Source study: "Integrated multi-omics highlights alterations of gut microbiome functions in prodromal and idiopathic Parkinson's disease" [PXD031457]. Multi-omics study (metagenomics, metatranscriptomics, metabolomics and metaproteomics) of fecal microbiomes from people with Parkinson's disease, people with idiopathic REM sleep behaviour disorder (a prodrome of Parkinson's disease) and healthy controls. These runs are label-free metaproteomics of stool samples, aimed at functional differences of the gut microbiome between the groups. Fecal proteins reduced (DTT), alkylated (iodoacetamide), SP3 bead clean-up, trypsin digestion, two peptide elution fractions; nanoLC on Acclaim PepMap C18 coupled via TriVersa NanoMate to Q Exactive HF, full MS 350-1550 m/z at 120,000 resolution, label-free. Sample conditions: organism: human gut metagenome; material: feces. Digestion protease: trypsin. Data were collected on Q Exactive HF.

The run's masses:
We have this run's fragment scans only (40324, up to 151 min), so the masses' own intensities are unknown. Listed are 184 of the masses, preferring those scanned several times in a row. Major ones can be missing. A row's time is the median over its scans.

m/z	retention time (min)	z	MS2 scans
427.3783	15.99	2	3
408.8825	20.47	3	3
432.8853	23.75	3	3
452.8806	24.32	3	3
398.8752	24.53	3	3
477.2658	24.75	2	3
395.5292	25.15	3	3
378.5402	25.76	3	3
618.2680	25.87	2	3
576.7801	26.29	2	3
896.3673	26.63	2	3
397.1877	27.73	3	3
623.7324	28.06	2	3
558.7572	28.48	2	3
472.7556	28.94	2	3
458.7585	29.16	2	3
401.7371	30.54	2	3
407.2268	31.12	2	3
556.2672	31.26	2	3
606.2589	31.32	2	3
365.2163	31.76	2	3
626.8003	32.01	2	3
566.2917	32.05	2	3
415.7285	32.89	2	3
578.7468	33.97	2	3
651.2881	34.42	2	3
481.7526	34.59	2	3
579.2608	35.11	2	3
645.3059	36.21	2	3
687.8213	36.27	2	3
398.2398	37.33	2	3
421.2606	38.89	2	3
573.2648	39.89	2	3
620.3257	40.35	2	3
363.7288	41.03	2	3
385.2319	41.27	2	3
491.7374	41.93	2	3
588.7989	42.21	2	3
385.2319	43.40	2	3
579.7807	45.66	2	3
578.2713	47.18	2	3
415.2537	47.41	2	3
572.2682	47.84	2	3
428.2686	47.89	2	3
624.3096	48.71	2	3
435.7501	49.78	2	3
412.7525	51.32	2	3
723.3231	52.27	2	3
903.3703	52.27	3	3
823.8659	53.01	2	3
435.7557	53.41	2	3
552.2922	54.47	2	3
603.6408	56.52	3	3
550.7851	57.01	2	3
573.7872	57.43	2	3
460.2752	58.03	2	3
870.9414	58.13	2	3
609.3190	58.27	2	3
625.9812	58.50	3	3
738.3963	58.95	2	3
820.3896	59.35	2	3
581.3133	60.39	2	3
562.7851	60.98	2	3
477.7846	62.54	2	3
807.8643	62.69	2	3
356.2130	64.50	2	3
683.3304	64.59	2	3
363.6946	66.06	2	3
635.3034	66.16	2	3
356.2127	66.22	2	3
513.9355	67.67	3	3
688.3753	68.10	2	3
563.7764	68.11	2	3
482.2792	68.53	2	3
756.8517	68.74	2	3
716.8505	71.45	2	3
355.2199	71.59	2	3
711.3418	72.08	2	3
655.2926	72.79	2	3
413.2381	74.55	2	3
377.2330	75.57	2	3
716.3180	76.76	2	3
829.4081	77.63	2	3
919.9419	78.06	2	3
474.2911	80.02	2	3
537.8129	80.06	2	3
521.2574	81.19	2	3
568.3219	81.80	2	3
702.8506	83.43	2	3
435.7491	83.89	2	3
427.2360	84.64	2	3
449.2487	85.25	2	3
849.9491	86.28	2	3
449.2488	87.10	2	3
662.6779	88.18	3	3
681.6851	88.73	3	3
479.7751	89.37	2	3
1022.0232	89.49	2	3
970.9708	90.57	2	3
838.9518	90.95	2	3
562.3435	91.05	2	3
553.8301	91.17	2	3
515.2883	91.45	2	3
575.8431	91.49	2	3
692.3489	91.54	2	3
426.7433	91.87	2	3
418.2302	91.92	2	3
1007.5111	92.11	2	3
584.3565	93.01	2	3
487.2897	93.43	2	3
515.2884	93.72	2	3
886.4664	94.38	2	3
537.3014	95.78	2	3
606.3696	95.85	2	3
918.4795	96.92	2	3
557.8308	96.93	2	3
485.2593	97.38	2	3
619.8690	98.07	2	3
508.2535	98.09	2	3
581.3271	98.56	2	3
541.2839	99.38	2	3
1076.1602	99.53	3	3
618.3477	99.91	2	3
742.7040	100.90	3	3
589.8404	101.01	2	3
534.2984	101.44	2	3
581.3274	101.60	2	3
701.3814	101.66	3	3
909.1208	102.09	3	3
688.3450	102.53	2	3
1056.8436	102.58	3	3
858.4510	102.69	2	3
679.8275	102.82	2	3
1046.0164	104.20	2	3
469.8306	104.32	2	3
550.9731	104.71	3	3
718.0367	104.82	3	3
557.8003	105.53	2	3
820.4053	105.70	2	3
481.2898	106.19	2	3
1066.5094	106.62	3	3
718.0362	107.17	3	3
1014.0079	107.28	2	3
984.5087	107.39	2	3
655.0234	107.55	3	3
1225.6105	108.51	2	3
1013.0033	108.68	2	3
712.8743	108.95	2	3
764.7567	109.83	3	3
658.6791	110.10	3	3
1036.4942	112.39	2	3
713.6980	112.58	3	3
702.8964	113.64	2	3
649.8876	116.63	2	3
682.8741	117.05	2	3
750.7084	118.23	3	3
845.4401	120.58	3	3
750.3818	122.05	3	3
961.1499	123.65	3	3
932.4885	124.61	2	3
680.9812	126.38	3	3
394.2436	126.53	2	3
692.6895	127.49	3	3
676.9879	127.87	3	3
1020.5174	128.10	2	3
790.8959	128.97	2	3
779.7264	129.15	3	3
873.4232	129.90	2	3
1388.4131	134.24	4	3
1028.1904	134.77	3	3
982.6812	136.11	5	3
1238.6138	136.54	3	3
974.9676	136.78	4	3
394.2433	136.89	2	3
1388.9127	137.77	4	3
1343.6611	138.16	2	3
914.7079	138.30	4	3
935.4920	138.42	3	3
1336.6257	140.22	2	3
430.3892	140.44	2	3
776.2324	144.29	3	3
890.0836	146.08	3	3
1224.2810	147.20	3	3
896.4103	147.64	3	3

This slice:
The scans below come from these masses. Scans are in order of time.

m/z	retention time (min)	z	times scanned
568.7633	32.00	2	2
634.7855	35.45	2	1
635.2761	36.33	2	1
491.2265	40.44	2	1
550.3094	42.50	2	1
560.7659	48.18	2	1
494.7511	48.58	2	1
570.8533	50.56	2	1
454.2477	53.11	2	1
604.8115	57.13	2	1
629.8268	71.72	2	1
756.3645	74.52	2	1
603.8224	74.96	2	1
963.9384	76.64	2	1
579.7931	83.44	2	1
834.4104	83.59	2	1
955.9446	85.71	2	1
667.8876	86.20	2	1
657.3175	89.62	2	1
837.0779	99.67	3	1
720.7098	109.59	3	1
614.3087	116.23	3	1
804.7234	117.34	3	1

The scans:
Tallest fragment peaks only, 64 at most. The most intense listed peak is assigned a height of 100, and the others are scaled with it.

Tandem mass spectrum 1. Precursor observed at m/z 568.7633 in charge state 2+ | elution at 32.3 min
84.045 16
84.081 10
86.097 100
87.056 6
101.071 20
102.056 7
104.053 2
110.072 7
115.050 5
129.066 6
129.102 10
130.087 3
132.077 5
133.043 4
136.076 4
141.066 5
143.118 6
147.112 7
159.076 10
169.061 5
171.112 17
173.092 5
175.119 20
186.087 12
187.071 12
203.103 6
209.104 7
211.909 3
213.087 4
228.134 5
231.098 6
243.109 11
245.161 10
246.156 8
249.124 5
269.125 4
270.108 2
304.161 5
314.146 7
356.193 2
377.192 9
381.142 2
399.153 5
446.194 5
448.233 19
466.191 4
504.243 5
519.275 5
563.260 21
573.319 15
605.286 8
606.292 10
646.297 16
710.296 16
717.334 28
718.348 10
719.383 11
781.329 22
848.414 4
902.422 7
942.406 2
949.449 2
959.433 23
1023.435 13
Peaks accounted for: 84.045 -> imm(Q-NH3), 86.097 -> imm(L/I), 87.056 -> GG-CO internal, 101.071 -> imm(Q), 104.053 -> imm(M), 115.050 -> GG internal, 143.118 -> a2, 159.076 -> DA-CO internal, 171.112 -> b2, 175.119 -> y1, 186.087 -> GQ internal, 187.071 -> DA internal, 228.134 -> b3, 243.109 -> GGQ internal, 246.156 -> y2, 314.146 -> GGQA internal, 356.193 -> b4, 377.192 -> y3, 446.194 -> y8-H2O^2, 448.233 -> y4, 563.260 -> y5, 646.297 -> y6-CH4SO, 710.296 -> y6, 717.334 -> y7-CH4SO, 718.348 -> y7-CH4SO+i, 781.329 -> y7, 902.422 -> y9-CH4SO, 959.433 -> y10-CH4SO, 1023.435 -> y10
Leading candidate: IGGQAM[Oxidation]DAMAR
Reliability: 0.99
Also possible: none close

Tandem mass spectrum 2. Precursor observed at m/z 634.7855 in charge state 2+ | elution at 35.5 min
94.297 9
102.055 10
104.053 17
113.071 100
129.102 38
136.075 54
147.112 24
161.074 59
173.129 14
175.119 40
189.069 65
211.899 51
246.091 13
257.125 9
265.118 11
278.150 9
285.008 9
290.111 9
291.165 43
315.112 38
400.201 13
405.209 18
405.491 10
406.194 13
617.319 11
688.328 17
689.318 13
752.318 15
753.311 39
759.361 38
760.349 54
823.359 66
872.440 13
Peaks accounted for: 102.055 -> imm(E), 104.053 -> imm(M), 129.102 -> y1-H2O, 147.112 -> y1, 161.074 -> a2, 189.069 -> b2, 246.091 -> b3, 291.165 -> y3, 315.112 -> b4-H2O, 405.209 -> y4, 688.328 -> y7-CH4SO, 752.318 -> y7, 759.361 -> y8-CH4SO, 823.359 -> y8, 872.440 -> y9-CH4SO
Leading candidate: GMGSIAAM[Oxidation]ENGSK
Reliability: 0.99
Also possible: none close

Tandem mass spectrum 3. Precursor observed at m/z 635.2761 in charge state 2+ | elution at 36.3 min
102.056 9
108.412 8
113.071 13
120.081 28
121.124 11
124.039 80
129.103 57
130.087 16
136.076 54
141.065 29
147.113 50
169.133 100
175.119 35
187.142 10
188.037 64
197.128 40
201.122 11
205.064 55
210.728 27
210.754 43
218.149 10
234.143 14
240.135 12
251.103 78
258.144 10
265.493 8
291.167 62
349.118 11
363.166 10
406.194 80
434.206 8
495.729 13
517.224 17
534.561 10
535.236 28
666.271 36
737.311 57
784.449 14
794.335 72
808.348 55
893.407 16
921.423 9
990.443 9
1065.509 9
Relative to scan 2, the neutral mass is about 0.98 Da heavier. Recurring here: that scan's y1 and y3. Shifted by that mass: scan 2's y4 to 406.194.
Peaks accounted for: 102.056 -> imm(E), 129.103 -> y1-H2O, 130.087 -> y1-NH3, 141.065 -> b2-CH4SO, 147.113 -> y1, 205.064 -> b2, 234.143 -> y2, 240.135 -> GSI-H2O internal, 258.144 -> GSI internal, 291.167 -> y3, 349.118 -> b4, 406.194 -> y4, 495.729 -> y10-H2O^2, 517.224 -> y5-H2O, 535.236 -> y5, 666.271 -> y6, 737.311 -> y7, 808.348 -> y8, 921.423 -> y9, 990.443 -> y10-H2O
Leading candidate: GM[Oxidation]GSIAAMEN[Deamidated]GSK
Reliability: 0.99
Also possible: none close

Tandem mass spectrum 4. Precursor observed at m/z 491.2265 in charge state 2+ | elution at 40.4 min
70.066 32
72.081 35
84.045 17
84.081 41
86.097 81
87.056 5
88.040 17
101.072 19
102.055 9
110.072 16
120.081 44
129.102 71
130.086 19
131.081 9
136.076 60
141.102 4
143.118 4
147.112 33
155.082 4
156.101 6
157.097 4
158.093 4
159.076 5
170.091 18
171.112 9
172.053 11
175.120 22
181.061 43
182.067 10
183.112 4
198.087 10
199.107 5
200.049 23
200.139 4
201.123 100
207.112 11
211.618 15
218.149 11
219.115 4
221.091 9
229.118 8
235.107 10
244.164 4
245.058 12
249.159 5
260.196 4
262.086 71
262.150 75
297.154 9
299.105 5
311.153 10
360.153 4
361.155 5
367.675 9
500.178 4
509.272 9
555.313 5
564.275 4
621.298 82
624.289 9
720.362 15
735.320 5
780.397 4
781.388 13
Peaks accounted for: 70.066 -> imm(P), 72.081 -> imm(V), 87.056 -> a1, 88.040 -> imm(D), 120.081 -> imm(F), 158.093 -> y1-NH3, 175.120 -> y1, 198.087 -> b2-CH4SO, 245.058 -> b2-NH3, 262.086 -> b2, 262.150 -> y2, 297.154 -> b3-CH4SO, 311.153 -> y5^2, 360.153 -> y3-NH3, 361.155 -> b3, 621.298 -> y5, 720.362 -> y6
Leading candidate: NM[Oxidation]VPFDSR
Reliability: 0.99
Also possible: none close

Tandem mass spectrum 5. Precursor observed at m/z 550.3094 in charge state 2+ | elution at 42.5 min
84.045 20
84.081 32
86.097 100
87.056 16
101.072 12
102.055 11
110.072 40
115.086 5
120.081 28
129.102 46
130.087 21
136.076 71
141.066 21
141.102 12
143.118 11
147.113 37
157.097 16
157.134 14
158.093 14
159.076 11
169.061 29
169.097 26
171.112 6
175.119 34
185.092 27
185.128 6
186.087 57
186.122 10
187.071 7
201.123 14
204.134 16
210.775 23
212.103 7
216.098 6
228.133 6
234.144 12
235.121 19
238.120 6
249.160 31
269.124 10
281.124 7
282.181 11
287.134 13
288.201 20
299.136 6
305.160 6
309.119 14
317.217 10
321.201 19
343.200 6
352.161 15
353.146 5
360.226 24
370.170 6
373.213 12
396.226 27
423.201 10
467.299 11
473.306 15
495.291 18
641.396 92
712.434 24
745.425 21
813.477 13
Peaks accounted for: 84.081 -> imm(K-NH3), 86.097 -> imm(L/I), 87.056 -> imm(N), 129.102 -> y1-H2O, 130.087 -> y1-NH3, 147.113 -> y1, 158.093 -> a2, 169.061 -> b2-NH3, 186.087 -> b2, 269.124 -> b3-H2O, 282.181 -> PAI internal, 287.134 -> b3, 321.201 -> y6^2, 343.200 -> y3-NH3, 360.226 -> y3, 370.170 -> b4-H2O, 396.226 -> PAIN internal, 473.306 -> y4, 495.291 -> PAINV internal, 641.396 -> y6, 712.434 -> y7, 813.477 -> y8
Leading candidate: ANTTAPAINVK
Reliability: 0.99
Also possible: none close

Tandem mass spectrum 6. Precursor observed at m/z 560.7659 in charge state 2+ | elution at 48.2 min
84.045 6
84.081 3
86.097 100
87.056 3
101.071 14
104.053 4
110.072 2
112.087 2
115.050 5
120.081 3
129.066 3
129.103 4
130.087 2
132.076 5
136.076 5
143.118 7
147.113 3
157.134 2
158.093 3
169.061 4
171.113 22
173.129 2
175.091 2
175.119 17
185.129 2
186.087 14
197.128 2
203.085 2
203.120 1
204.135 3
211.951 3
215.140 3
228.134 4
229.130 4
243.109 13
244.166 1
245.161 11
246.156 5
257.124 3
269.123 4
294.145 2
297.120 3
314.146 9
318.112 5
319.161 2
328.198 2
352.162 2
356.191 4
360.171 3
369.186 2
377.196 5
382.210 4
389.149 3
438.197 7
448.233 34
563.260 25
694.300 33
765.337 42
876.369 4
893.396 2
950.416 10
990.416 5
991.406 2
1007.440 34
Compared with scan 1, the neutral mass is about 15.99 Da lighter. Recurring here: scan 1's b2, b3, b4, y1, y2, y3, y4 and y5. Shifted by that mass: that scan's y6 to 694.300, y7 to 765.337, y10 to 1007.440.
Peaks accounted for: 84.045 -> imm(Q-NH3), 86.097 -> imm(L/I), 87.056 -> GG-CO internal, 101.071 -> imm(Q), 104.053 -> imm(M), 112.087 -> imm(R-NH3), 115.050 -> GG internal, 143.118 -> a2, 158.093 -> y1-NH3, 171.113 -> b2, 175.091 -> AM-CO internal, 175.119 -> y1, 186.087 -> GQ internal, 203.085 -> AM internal, 228.134 -> b3, 229.130 -> y2-NH3, 243.109 -> GGQ internal, 246.156 -> y2, 257.124 -> GQA internal, 314.146 -> GGQA internal, 318.112 -> AMD internal, 328.198 -> a4, 356.191 -> b4, 360.171 -> y3-NH3, 377.196 -> y3, 389.149 -> AMDA internal, 438.197 -> y8-H2O^2, 448.233 -> y4, 563.260 -> y5, 694.300 -> y6, 765.337 -> y7, 876.369 -> y8-NH3, 893.396 -> y8, 950.416 -> y9, 990.416 -> y10-NH3, 991.406 -> y10-NH3+i, 1007.440 -> y10
Leading candidate: IGGQAMDAMAR
Reliability: 0.99
Also possible: none close

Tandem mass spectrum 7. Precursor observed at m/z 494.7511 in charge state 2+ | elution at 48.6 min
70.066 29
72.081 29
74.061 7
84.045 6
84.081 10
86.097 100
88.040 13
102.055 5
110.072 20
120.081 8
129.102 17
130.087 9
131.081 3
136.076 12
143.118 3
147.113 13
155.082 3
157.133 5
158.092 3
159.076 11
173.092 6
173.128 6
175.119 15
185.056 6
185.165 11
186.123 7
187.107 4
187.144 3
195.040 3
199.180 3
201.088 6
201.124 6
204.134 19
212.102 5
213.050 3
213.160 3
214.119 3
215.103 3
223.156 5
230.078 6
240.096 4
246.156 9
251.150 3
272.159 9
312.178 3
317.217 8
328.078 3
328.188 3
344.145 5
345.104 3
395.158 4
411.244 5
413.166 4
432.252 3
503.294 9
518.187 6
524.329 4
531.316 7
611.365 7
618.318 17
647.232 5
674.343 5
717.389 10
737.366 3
Peaks accounted for: 72.081 -> imm(V), 84.081 -> imm(K-NH3), 86.097 -> imm(L/I), 88.040 -> a1, 129.102 -> y1-H2O, 130.087 -> y1-NH3, 147.113 -> y1, 186.123 -> y2-H2O, 187.107 -> y2-NH3, 204.134 -> y2, 213.050 -> b2-NH3, 230.078 -> b2, 317.217 -> y3, 328.078 -> b3-NH3, 328.188 -> IDV internal, 344.145 -> DID internal, 345.104 -> b3, 531.316 -> y5
Leading candidate: DNDIDVIGK
Reliability: 0.99
Also possible: none close

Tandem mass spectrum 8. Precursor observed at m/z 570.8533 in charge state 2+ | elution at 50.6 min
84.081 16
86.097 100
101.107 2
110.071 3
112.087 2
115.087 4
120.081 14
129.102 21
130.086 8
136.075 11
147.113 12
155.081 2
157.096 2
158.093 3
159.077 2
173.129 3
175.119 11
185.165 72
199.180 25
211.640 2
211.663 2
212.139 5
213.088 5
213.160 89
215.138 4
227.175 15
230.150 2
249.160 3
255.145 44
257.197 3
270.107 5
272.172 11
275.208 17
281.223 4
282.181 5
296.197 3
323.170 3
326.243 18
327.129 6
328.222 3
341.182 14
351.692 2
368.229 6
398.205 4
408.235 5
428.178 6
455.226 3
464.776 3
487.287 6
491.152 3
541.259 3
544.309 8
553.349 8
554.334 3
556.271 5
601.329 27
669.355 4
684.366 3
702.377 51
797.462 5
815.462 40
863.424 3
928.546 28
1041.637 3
Peaks accounted for: 84.081 -> imm(K-NH3), 86.097 -> imm(L/I), 101.107 -> imm(K), 129.102 -> y1-H2O, 130.086 -> y1-NH3, 147.113 -> y1, 155.081 -> GP internal, 159.077 -> TG internal, 185.165 -> a2, 199.180 -> LI-CO internal, 213.088 -> PD internal, 213.160 -> b2, 215.138 -> LT internal, 227.175 -> LI internal, 257.197 -> y2-H2O, 270.107 -> GPD internal, 275.208 -> y2, 326.243 -> b3, 327.129 -> GGPD internal, 328.222 -> ILT internal, 341.182 -> PDK internal, 351.692 -> y7^2, 398.205 -> GPDK internal, 408.235 -> y8^2, 464.776 -> y9^2, 487.287 -> y4, 544.309 -> y5, 601.329 -> y6, 684.366 -> y7-H2O, 702.377 -> y7, 815.462 -> y8, 928.546 -> y9, 1041.637 -> y10
Leading candidate: VLILTGGPDKK
Reliability: 0.99
Also possible: none close

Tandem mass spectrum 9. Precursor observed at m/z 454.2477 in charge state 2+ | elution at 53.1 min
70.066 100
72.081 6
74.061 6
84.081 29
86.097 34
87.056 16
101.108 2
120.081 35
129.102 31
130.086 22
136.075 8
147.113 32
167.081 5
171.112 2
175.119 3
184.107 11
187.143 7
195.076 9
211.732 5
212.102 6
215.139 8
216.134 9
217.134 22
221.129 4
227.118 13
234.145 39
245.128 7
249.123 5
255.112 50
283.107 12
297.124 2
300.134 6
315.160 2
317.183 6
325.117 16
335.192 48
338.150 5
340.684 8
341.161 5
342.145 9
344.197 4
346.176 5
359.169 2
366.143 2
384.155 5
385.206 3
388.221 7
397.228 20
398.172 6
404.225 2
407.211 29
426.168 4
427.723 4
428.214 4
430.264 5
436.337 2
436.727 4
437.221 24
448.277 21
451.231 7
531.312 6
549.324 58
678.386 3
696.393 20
Peaks accounted for: 70.066 -> imm(P), 74.061 -> imm(T), 84.081 -> imm(K-NH3), 86.097 -> imm(L/I), 87.056 -> a1, 101.108 -> imm(K), 120.081 -> imm(F), 129.102 -> y1-H2O, 130.086 -> y1-NH3, 147.113 -> y1, 184.107 -> a2, 187.143 -> TL-CO internal, 195.076 -> b2-NH3, 212.102 -> b2, 215.139 -> TL internal, 216.134 -> y2-H2O, 217.134 -> PF-CO internal, 221.129 -> FT-CO internal, 234.145 -> y2, 245.128 -> PF internal, 249.123 -> FT internal, 317.183 -> y3-H2O, 335.192 -> y3, 341.161 -> b3-H2O, 342.145 -> b3-NH3, 346.176 -> PFT internal, 359.169 -> b3, 388.221 -> y7-H2O^2, 397.228 -> y7^2, 430.264 -> y4-H2O, 448.277 -> y4, 531.312 -> y5-H2O, 549.324 -> y5, 678.386 -> y6-H2O, 696.393 -> y6
Leading candidate: NPFTLTSK
Reliability: 0.99
Also possible: none close

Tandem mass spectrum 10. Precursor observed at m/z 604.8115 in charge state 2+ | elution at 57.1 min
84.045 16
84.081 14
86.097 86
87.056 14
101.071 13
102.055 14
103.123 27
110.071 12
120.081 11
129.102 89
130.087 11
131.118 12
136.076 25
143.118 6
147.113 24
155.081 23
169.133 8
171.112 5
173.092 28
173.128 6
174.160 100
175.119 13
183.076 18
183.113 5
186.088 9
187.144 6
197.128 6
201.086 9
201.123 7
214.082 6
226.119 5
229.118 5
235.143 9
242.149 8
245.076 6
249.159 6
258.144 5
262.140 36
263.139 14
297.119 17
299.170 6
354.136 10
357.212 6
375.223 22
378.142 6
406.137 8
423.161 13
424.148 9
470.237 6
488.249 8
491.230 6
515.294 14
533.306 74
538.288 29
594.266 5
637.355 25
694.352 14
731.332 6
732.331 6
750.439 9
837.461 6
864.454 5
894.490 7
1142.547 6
Peaks accounted for: 84.045 -> imm(E-H2O), 84.081 -> imm(K-NH3), 86.097 -> imm(L/I), 87.056 -> imm(N), 102.055 -> a1, 129.102 -> y1-H2O, 130.087 -> y1-NH3, 136.076 -> imm(Y), 147.113 -> y1, 173.092 -> a2, 183.076 -> b2-H2O, 201.086 -> b2, 258.144 -> GSI internal, 262.140 -> y2, 263.139 -> y2+i, 297.119 -> b3-H2O, 357.212 -> y3-H2O, 375.223 -> y3, 538.288 -> y4, 637.355 -> y5, 750.439 -> y6, 894.490 -> y8
Leading candidate: EANGSIVYLDK
Reliability: 0.99
Also possible: none close

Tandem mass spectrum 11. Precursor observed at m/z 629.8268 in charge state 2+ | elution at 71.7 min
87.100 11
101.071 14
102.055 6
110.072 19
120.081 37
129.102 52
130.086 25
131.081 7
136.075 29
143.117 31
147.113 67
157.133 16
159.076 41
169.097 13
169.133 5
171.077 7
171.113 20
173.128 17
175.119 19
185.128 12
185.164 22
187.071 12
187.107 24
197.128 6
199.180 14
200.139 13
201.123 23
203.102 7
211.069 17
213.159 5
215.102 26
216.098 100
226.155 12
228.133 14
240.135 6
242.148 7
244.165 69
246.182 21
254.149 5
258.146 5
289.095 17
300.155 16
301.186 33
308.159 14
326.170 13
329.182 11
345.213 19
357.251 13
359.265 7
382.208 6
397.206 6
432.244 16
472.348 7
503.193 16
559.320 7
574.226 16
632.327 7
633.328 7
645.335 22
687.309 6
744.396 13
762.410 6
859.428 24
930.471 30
Peaks accounted for: 129.102 -> y1-H2O, 130.086 -> y1-NH3, 131.081 -> a2, 147.113 -> y1, 159.076 -> b2, 216.098 -> b3, 226.155 -> y2-H2O, 228.133 -> GGL internal, 242.148 -> GLA internal, 244.165 -> y2, 289.095 -> C[Carbamidomethyl]GA internal, 300.155 -> LAD internal, 301.186 -> a4, 329.182 -> b4, 357.251 -> y3, 382.208 -> b5-H2O, 645.335 -> y6, 859.428 -> y8, 930.471 -> y9
Leading candidate: TGGLADVC[Carbamidomethyl]GALPK
Reliability: 0.99
Also possible: none close

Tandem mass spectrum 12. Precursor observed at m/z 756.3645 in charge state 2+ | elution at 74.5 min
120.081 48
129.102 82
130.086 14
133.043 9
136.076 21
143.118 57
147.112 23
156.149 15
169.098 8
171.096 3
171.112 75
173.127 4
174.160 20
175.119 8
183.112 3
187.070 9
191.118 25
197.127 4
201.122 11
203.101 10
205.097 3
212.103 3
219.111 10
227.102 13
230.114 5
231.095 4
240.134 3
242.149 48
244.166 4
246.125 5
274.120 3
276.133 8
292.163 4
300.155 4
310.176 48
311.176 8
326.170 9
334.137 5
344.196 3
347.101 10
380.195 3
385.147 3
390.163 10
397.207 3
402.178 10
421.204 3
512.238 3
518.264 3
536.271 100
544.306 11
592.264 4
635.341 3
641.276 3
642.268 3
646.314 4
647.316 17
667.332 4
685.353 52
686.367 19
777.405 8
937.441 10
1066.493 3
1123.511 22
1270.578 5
Peaks accounted for: 120.081 -> imm(F), 129.102 -> y1-H2O, 130.086 -> y1-NH3, 133.043 -> imm(C(cam)), 136.076 -> imm(Y), 143.118 -> a2, 147.112 -> y1, 171.112 -> b2, 187.070 -> GE internal, 191.118 -> AF-CO internal, 205.097 -> FG internal, 219.111 -> AF internal, 227.102 -> PE internal, 242.149 -> b3, 246.125 -> C[Carbamidomethyl]L-CO internal, 274.120 -> C[Carbamidomethyl]L internal, 276.133 -> AFG internal, 292.163 -> y2-H2O, 310.176 -> y2, 311.176 -> y2+i, 334.137 -> FGE internal, 347.101 -> GEC[Carbamidomethyl] internal, 390.163 -> PEY internal, 402.178 -> C[Carbamidomethyl]LQ internal, 421.204 -> y3-H2O, 518.264 -> y4-H2O, 536.271 -> y4, 646.314 -> y5-H2O, 777.405 -> y6, 937.441 -> y7, 1066.493 -> y8, 1123.511 -> y9, 1270.578 -> y10
Leading candidate: AVAFGEC[Carbamidomethyl]LQPEYK
Reliability: 0.99
Also possible: none close

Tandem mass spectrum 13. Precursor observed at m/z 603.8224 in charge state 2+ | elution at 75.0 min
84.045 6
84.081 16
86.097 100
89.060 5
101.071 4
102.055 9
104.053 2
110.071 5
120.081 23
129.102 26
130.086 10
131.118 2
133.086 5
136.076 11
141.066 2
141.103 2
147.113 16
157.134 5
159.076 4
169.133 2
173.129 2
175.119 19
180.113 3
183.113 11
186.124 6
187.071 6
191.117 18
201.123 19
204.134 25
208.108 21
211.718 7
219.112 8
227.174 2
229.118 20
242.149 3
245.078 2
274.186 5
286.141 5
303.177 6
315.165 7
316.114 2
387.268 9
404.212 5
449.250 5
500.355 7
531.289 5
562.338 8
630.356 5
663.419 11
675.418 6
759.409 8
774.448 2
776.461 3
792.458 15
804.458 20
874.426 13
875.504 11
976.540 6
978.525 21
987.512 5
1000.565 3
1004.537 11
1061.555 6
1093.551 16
Peaks accounted for: 84.045 -> imm(E-H2O), 86.097 -> imm(L/I), 102.055 -> imm(E), 136.076 -> imm(Y), 175.119 -> y1, 201.123 -> a2, 229.118 -> b2, 274.186 -> y2, 286.141 -> b3, 316.114 -> GEE internal, 387.268 -> y3, 500.355 -> y4, 663.419 -> y5, 774.448 -> y6-H2O, 792.458 -> y6, 978.525 -> y8, 1093.551 -> y9
Leading candidate: LDGEEYIIVR
Reliability: 0.99
Also possible: none close

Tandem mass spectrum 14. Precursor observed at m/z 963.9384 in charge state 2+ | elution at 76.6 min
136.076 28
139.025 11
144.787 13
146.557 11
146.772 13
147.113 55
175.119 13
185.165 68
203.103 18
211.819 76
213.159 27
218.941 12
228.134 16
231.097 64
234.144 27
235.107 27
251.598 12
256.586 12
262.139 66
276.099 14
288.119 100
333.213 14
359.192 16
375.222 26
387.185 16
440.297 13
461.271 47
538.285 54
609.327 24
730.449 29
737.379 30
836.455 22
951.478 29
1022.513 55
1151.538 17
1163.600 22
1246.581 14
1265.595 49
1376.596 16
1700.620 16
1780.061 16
Peaks accounted for: 136.076 -> imm(Y), 147.113 -> y1, 203.103 -> a2, 228.134 -> VQ internal, 231.097 -> b2, 235.107 -> AY internal, 262.139 -> y2, 276.099 -> M[Oxidation]Q internal, 288.119 -> b3, 359.192 -> a4, 375.222 -> y3, 387.185 -> b4, 538.285 -> y4, 609.327 -> y5, 737.379 -> y6, 836.455 -> y7, 951.478 -> y8, 1022.513 -> y9, 1151.538 -> y10, 1265.595 -> y11
Leading candidate: TEGVM[Oxidation]QNEADVQAYLDK
Reliability: 0.99
Also possible: none close

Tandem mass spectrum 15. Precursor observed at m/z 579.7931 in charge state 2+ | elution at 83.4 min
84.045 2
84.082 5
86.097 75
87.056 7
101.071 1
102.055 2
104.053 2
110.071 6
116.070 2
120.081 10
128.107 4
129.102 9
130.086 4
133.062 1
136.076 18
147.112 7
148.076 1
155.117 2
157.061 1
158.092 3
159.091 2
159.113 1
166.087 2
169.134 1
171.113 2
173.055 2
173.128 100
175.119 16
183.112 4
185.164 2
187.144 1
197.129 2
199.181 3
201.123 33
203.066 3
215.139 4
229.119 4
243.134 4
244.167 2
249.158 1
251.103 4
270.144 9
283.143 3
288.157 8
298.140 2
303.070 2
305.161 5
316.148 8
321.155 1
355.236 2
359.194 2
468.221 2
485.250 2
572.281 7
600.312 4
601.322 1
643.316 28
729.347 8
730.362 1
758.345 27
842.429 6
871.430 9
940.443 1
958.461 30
Peaks accounted for: 86.097 -> imm(L/I), 120.081 -> imm(F), 136.076 -> imm(Y), 158.092 -> y1-NH3, 173.128 -> a2, 175.119 -> y1, 183.112 -> b2-H2O, 201.123 -> b2, 229.119 -> LD internal, 251.103 -> SY internal, 270.144 -> b3-H2O, 288.157 -> b3, 298.140 -> SLD-H2O internal, 305.161 -> y2-NH3, 316.148 -> SLD internal, 468.221 -> y3-NH3, 485.250 -> y3, 572.281 -> y4, 643.316 -> y5, 758.345 -> y6, 871.430 -> y7, 940.443 -> y8-H2O, 958.461 -> y8
Leading candidate: SLSLDASYFR
Reliability: 0.99
Also possible: none close

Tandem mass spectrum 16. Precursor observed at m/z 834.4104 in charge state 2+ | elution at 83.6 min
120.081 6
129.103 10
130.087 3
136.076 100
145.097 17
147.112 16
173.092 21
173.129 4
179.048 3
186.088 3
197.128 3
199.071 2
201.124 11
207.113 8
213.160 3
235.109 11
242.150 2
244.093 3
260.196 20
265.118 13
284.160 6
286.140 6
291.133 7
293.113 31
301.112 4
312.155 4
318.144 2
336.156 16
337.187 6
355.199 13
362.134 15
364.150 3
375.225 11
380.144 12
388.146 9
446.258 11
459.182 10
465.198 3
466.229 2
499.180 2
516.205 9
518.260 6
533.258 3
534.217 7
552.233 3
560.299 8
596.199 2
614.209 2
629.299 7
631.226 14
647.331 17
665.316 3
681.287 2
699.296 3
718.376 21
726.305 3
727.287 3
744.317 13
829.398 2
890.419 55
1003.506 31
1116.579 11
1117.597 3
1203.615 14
Peaks accounted for: 120.081 -> imm(F), 129.103 -> y1-H2O, 130.087 -> y1-NH3, 147.112 -> y1, 260.196 -> y2, 286.140 -> LGD internal, 301.112 -> NAD internal, 318.144 -> b3-H2O, 336.156 -> b3, 364.150 -> SFE internal, 375.225 -> y3, 388.146 -> DSAN internal, 446.258 -> y4, 465.198 -> b4, 534.217 -> b5-H2O, 552.233 -> b5, 560.299 -> y5, 665.316 -> b6, 718.376 -> y7, 890.419 -> y9, 1003.506 -> y10, 1116.579 -> y11, 1117.597 -> y11+i, 1203.615 -> y12
Leading candidate: TSFESLLGDSANADIK
Reliability: 0.99
Also possible: none close

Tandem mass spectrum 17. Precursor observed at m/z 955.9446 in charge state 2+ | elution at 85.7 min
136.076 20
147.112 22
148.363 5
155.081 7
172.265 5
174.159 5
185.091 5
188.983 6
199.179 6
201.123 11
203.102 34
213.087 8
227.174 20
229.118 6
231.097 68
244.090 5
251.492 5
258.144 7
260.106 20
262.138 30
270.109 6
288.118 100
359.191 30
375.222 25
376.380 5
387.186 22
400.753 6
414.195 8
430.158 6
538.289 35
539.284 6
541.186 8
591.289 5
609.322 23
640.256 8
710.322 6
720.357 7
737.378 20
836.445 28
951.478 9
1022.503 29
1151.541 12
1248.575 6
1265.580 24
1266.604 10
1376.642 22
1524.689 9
Compared with scan 14, the neutral mass is about 15.99 Da lighter. Shared peaks include that scan's y4, y5, y6, y7, y8, y9, y10 and y11.
Peaks accounted for: 136.076 -> imm(Y), 147.112 -> y1, 201.123 -> LD-CO internal, 203.102 -> a2, 213.087 -> b2-H2O, 229.118 -> LD internal, 231.097 -> b2, 244.090 -> NE internal, 260.106 -> MQ internal, 262.138 -> y2, 270.109 -> b3-H2O, 288.118 -> b3, 359.191 -> a4, 375.222 -> y3, 387.186 -> b4, 414.195 -> ADVQ internal, 430.158 -> NEAD internal, 538.289 -> y4, 539.284 -> y4+i, 609.322 -> y5, 720.357 -> y6-NH3, 737.378 -> y6, 836.445 -> y7, 951.478 -> y8, 1022.503 -> y9, 1151.541 -> y10, 1248.575 -> y11-NH3, 1265.580 -> y11, 1524.689 -> y13
Leading candidate: TEGVMQNEADVQAYLDK
Reliability: 0.99
Also possible: none close

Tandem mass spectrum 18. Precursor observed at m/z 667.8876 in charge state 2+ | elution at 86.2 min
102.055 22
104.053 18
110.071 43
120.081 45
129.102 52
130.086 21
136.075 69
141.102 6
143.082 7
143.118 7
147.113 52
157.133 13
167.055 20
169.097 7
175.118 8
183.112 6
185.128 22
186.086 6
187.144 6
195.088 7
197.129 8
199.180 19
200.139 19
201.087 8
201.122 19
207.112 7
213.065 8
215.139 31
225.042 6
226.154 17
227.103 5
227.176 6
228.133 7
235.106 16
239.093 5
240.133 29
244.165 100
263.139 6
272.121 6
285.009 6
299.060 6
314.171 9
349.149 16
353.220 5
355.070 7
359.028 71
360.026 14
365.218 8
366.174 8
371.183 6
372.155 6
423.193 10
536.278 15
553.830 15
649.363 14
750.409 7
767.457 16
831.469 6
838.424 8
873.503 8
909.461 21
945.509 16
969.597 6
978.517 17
Peaks accounted for: 102.055 -> imm(E), 110.071 -> imm(H), 129.102 -> y1-H2O, 130.086 -> y1-NH3, 147.113 -> y1, 201.122 -> a2, 226.154 -> y2-H2O, 244.165 -> y2, 366.174 -> b3, 423.193 -> b4, 536.278 -> b5, 553.830 -> y10^2, 649.363 -> b6, 831.469 -> b8-H2O, 969.597 -> y9, 978.517 -> b9
Leading candidate: VEHGILSIEIPK
Reliability: 0.99
Also possible: none close

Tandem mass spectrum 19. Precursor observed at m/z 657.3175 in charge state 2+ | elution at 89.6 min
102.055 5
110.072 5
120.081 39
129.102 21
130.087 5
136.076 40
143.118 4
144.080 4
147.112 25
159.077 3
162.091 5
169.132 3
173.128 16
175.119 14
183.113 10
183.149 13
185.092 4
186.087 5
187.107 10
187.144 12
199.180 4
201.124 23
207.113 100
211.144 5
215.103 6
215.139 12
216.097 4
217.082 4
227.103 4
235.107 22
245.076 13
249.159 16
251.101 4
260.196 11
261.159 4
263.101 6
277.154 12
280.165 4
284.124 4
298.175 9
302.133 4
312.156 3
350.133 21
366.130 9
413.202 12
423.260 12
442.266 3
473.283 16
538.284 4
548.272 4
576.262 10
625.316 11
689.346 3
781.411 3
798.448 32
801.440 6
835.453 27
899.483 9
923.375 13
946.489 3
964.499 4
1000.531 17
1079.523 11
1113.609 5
Peaks accounted for: 102.055 -> imm(E), 120.081 -> imm(F), 129.102 -> y1-H2O, 130.087 -> y1-NH3, 136.076 -> imm(Y), 147.112 -> y1, 173.128 -> IS-CO internal, 183.113 -> IS-H2O internal, 183.149 -> PI-CO internal, 201.124 -> IS internal, 207.113 -> a2, 211.144 -> PI internal, 217.082 -> DE-CO internal, 227.103 -> EP internal, 235.107 -> b2, 245.076 -> DE internal, 249.159 -> YL-CO internal, 260.196 -> y2, 263.101 -> FD internal, 277.154 -> YL internal, 280.165 -> PIS-H2O internal, 298.175 -> PIS internal, 350.133 -> b3, 366.130 -> SDY internal, 413.202 -> PISD internal, 423.260 -> y3, 538.284 -> y4, 576.262 -> PISDY internal, 625.316 -> y5, 689.346 -> PISDYL internal, 835.453 -> y7, 946.489 -> y8-H2O, 964.499 -> y8, 1079.523 -> y9
Leading candidate: SFDEPISDYLK
Reliability: 0.99
Also possible: none close

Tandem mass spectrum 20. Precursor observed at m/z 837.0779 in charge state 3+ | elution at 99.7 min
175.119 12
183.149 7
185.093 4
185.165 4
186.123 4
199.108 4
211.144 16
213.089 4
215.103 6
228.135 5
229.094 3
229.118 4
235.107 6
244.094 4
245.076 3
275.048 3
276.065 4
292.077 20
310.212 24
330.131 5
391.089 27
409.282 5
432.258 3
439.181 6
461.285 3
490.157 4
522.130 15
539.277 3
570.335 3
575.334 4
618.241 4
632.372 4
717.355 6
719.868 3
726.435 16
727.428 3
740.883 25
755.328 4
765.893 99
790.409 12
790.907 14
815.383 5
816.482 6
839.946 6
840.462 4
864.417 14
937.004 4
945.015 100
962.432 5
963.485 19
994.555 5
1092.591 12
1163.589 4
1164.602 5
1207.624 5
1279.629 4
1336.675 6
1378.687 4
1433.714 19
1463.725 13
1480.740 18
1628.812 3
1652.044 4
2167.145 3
Peaks accounted for: 175.119 -> y1, 292.077 -> b2, 310.212 -> VPL internal, 330.131 -> DDV internal, 391.089 -> C[Carbamidomethyl]DD internal, 409.282 -> VPLV internal, 490.157 -> C[Carbamidomethyl]DDV internal, 522.130 -> b4, 726.435 -> y6, 727.428 -> y6+i, 740.883 -> y13^2, 790.409 -> y14^2, 790.907 -> y14^2+i, 839.946 -> y15^2, 840.462 -> y15^2+i, 945.015 -> y17^2, 994.555 -> y18^2, 1463.725 -> y13-NH3, 1480.740 -> y13
Leading candidate: MC[Carbamidomethyl]DDVPLVVPEVNAEDALNRPR
Reliability: 0.90
Also possible: none close

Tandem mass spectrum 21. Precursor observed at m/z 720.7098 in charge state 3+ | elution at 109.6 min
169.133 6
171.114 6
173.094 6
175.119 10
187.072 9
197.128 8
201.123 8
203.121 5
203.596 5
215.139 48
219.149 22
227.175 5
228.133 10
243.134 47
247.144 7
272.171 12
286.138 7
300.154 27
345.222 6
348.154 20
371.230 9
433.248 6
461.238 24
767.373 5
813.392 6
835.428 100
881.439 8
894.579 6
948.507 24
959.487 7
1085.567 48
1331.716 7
Peaks accounted for: 171.114 -> GI internal, 175.119 -> y1, 187.072 -> EG internal, 215.139 -> a2, 219.149 -> FV-CO internal, 228.133 -> LN internal, 243.134 -> b2, 247.144 -> FV internal, 286.138 -> EGV internal, 300.154 -> b3, 345.222 -> y3, 767.373 -> y13^2, 835.428 -> y7, 948.507 -> y8, 1085.567 -> y9, 1331.716 -> y11
Leading candidate: LEGVLNSDFVHLPYTEGIR with an M+1 precursor
Reliability: 0.95
Also possible: none close

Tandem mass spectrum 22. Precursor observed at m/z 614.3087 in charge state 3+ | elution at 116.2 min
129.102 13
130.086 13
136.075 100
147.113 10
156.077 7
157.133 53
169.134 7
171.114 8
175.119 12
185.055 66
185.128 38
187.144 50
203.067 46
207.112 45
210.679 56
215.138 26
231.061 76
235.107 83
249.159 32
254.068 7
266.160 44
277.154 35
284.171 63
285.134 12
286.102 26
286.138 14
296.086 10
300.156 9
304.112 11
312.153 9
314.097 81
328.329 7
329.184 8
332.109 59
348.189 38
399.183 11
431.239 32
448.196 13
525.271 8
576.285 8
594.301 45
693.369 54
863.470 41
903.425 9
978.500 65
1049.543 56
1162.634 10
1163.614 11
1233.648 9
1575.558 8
Peaks accounted for: 129.102 -> y1-H2O, 130.086 -> y1-NH3, 136.075 -> imm(Y), 147.113 -> y1, 157.133 -> AL-CO internal, 171.114 -> GI internal, 185.128 -> AL internal, 187.144 -> TL-CO internal, 203.067 -> a2, 207.112 -> YA-CO internal, 215.138 -> TL internal, 231.061 -> b2, 235.107 -> YA internal, 249.159 -> LY-CO internal, 266.160 -> y2-H2O, 277.154 -> LY internal, 284.171 -> y2, 285.134 -> FH internal, 286.138 -> DGI internal, 300.156 -> LAD internal, 304.112 -> a3, 314.097 -> b3-H2O, 332.109 -> b3, 348.189 -> LYA internal, 431.239 -> y3, 448.196 -> YFH internal, 525.271 -> y9^2, 576.285 -> y4-H2O, 594.301 -> y4, 693.369 -> y5, 863.470 -> y7, 978.500 -> y8, 1049.543 -> y9, 1162.634 -> y10, 1233.648 -> y11
Leading candidate: DDTLYALADGIVYFHK
Reliability: 0.99
Also possible: none close

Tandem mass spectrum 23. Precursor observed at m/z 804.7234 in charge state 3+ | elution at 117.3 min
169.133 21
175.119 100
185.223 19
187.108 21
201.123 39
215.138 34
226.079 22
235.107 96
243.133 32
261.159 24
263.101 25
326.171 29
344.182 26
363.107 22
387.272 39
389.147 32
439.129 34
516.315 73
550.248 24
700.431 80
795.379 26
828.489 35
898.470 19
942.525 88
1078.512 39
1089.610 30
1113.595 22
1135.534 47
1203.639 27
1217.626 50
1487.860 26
Peaks accounted for: 175.119 -> y1, 215.138 -> IE-CO internal, 243.133 -> IE internal, 387.272 -> y3, 389.147 -> b3, 439.129 -> C[Carbamidomethyl]DY internal, 516.315 -> y4, 700.431 -> y6, 828.489 -> y7, 942.525 -> y8, 1089.610 -> y9, 1203.639 -> y10
Leading candidate: LC[Carbamidomethyl]DYIEEDGLNFNQALELVR with an M+1 precursor
Reliability: 0.90
Also possible: none close

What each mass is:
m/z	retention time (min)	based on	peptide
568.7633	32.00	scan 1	IGGQAM[Oxidation]DAMAR
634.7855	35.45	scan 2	GMGSIAAM[Oxidation]ENGSK
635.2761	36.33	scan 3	GM[Oxidation]GSIAAMEN[Deamidated]GSK
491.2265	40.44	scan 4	NM[Oxidation]VPFDSR
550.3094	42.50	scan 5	ANTTAPAINVK
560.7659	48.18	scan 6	IGGQAMDAMAR
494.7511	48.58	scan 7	DNDIDVIGK
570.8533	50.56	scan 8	VLILTGGPDKK
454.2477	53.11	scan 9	NPFTLTSK
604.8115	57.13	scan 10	EANGSIVYLDK
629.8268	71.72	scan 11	TGGLADVC[Carbamidomethyl]GALPK
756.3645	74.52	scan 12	AVAFGEC[Carbamidomethyl]LQPEYK
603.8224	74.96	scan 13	LDGEEYIIVR
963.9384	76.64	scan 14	TEGVM[Oxidation]QNEADVQAYLDK
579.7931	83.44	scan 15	SLSLDASYFR
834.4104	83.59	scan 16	TSFESLLGDSANADIK
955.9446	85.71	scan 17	TEGVMQNEADVQAYLDK
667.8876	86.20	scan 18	VEHGILSIEIPK
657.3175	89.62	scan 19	SFDEPISDYLK
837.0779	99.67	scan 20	MC[Carbamidomethyl]DDVPLVVPEVNAEDALNRPR
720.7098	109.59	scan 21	LEGVLNSDFVHLPYTEGIR with an M+1 precursor
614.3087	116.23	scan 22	DDTLYALADGIVYFHK
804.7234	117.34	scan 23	LC[Carbamidomethyl]DYIEEDGLNFNQALELVR with an M+1 precursor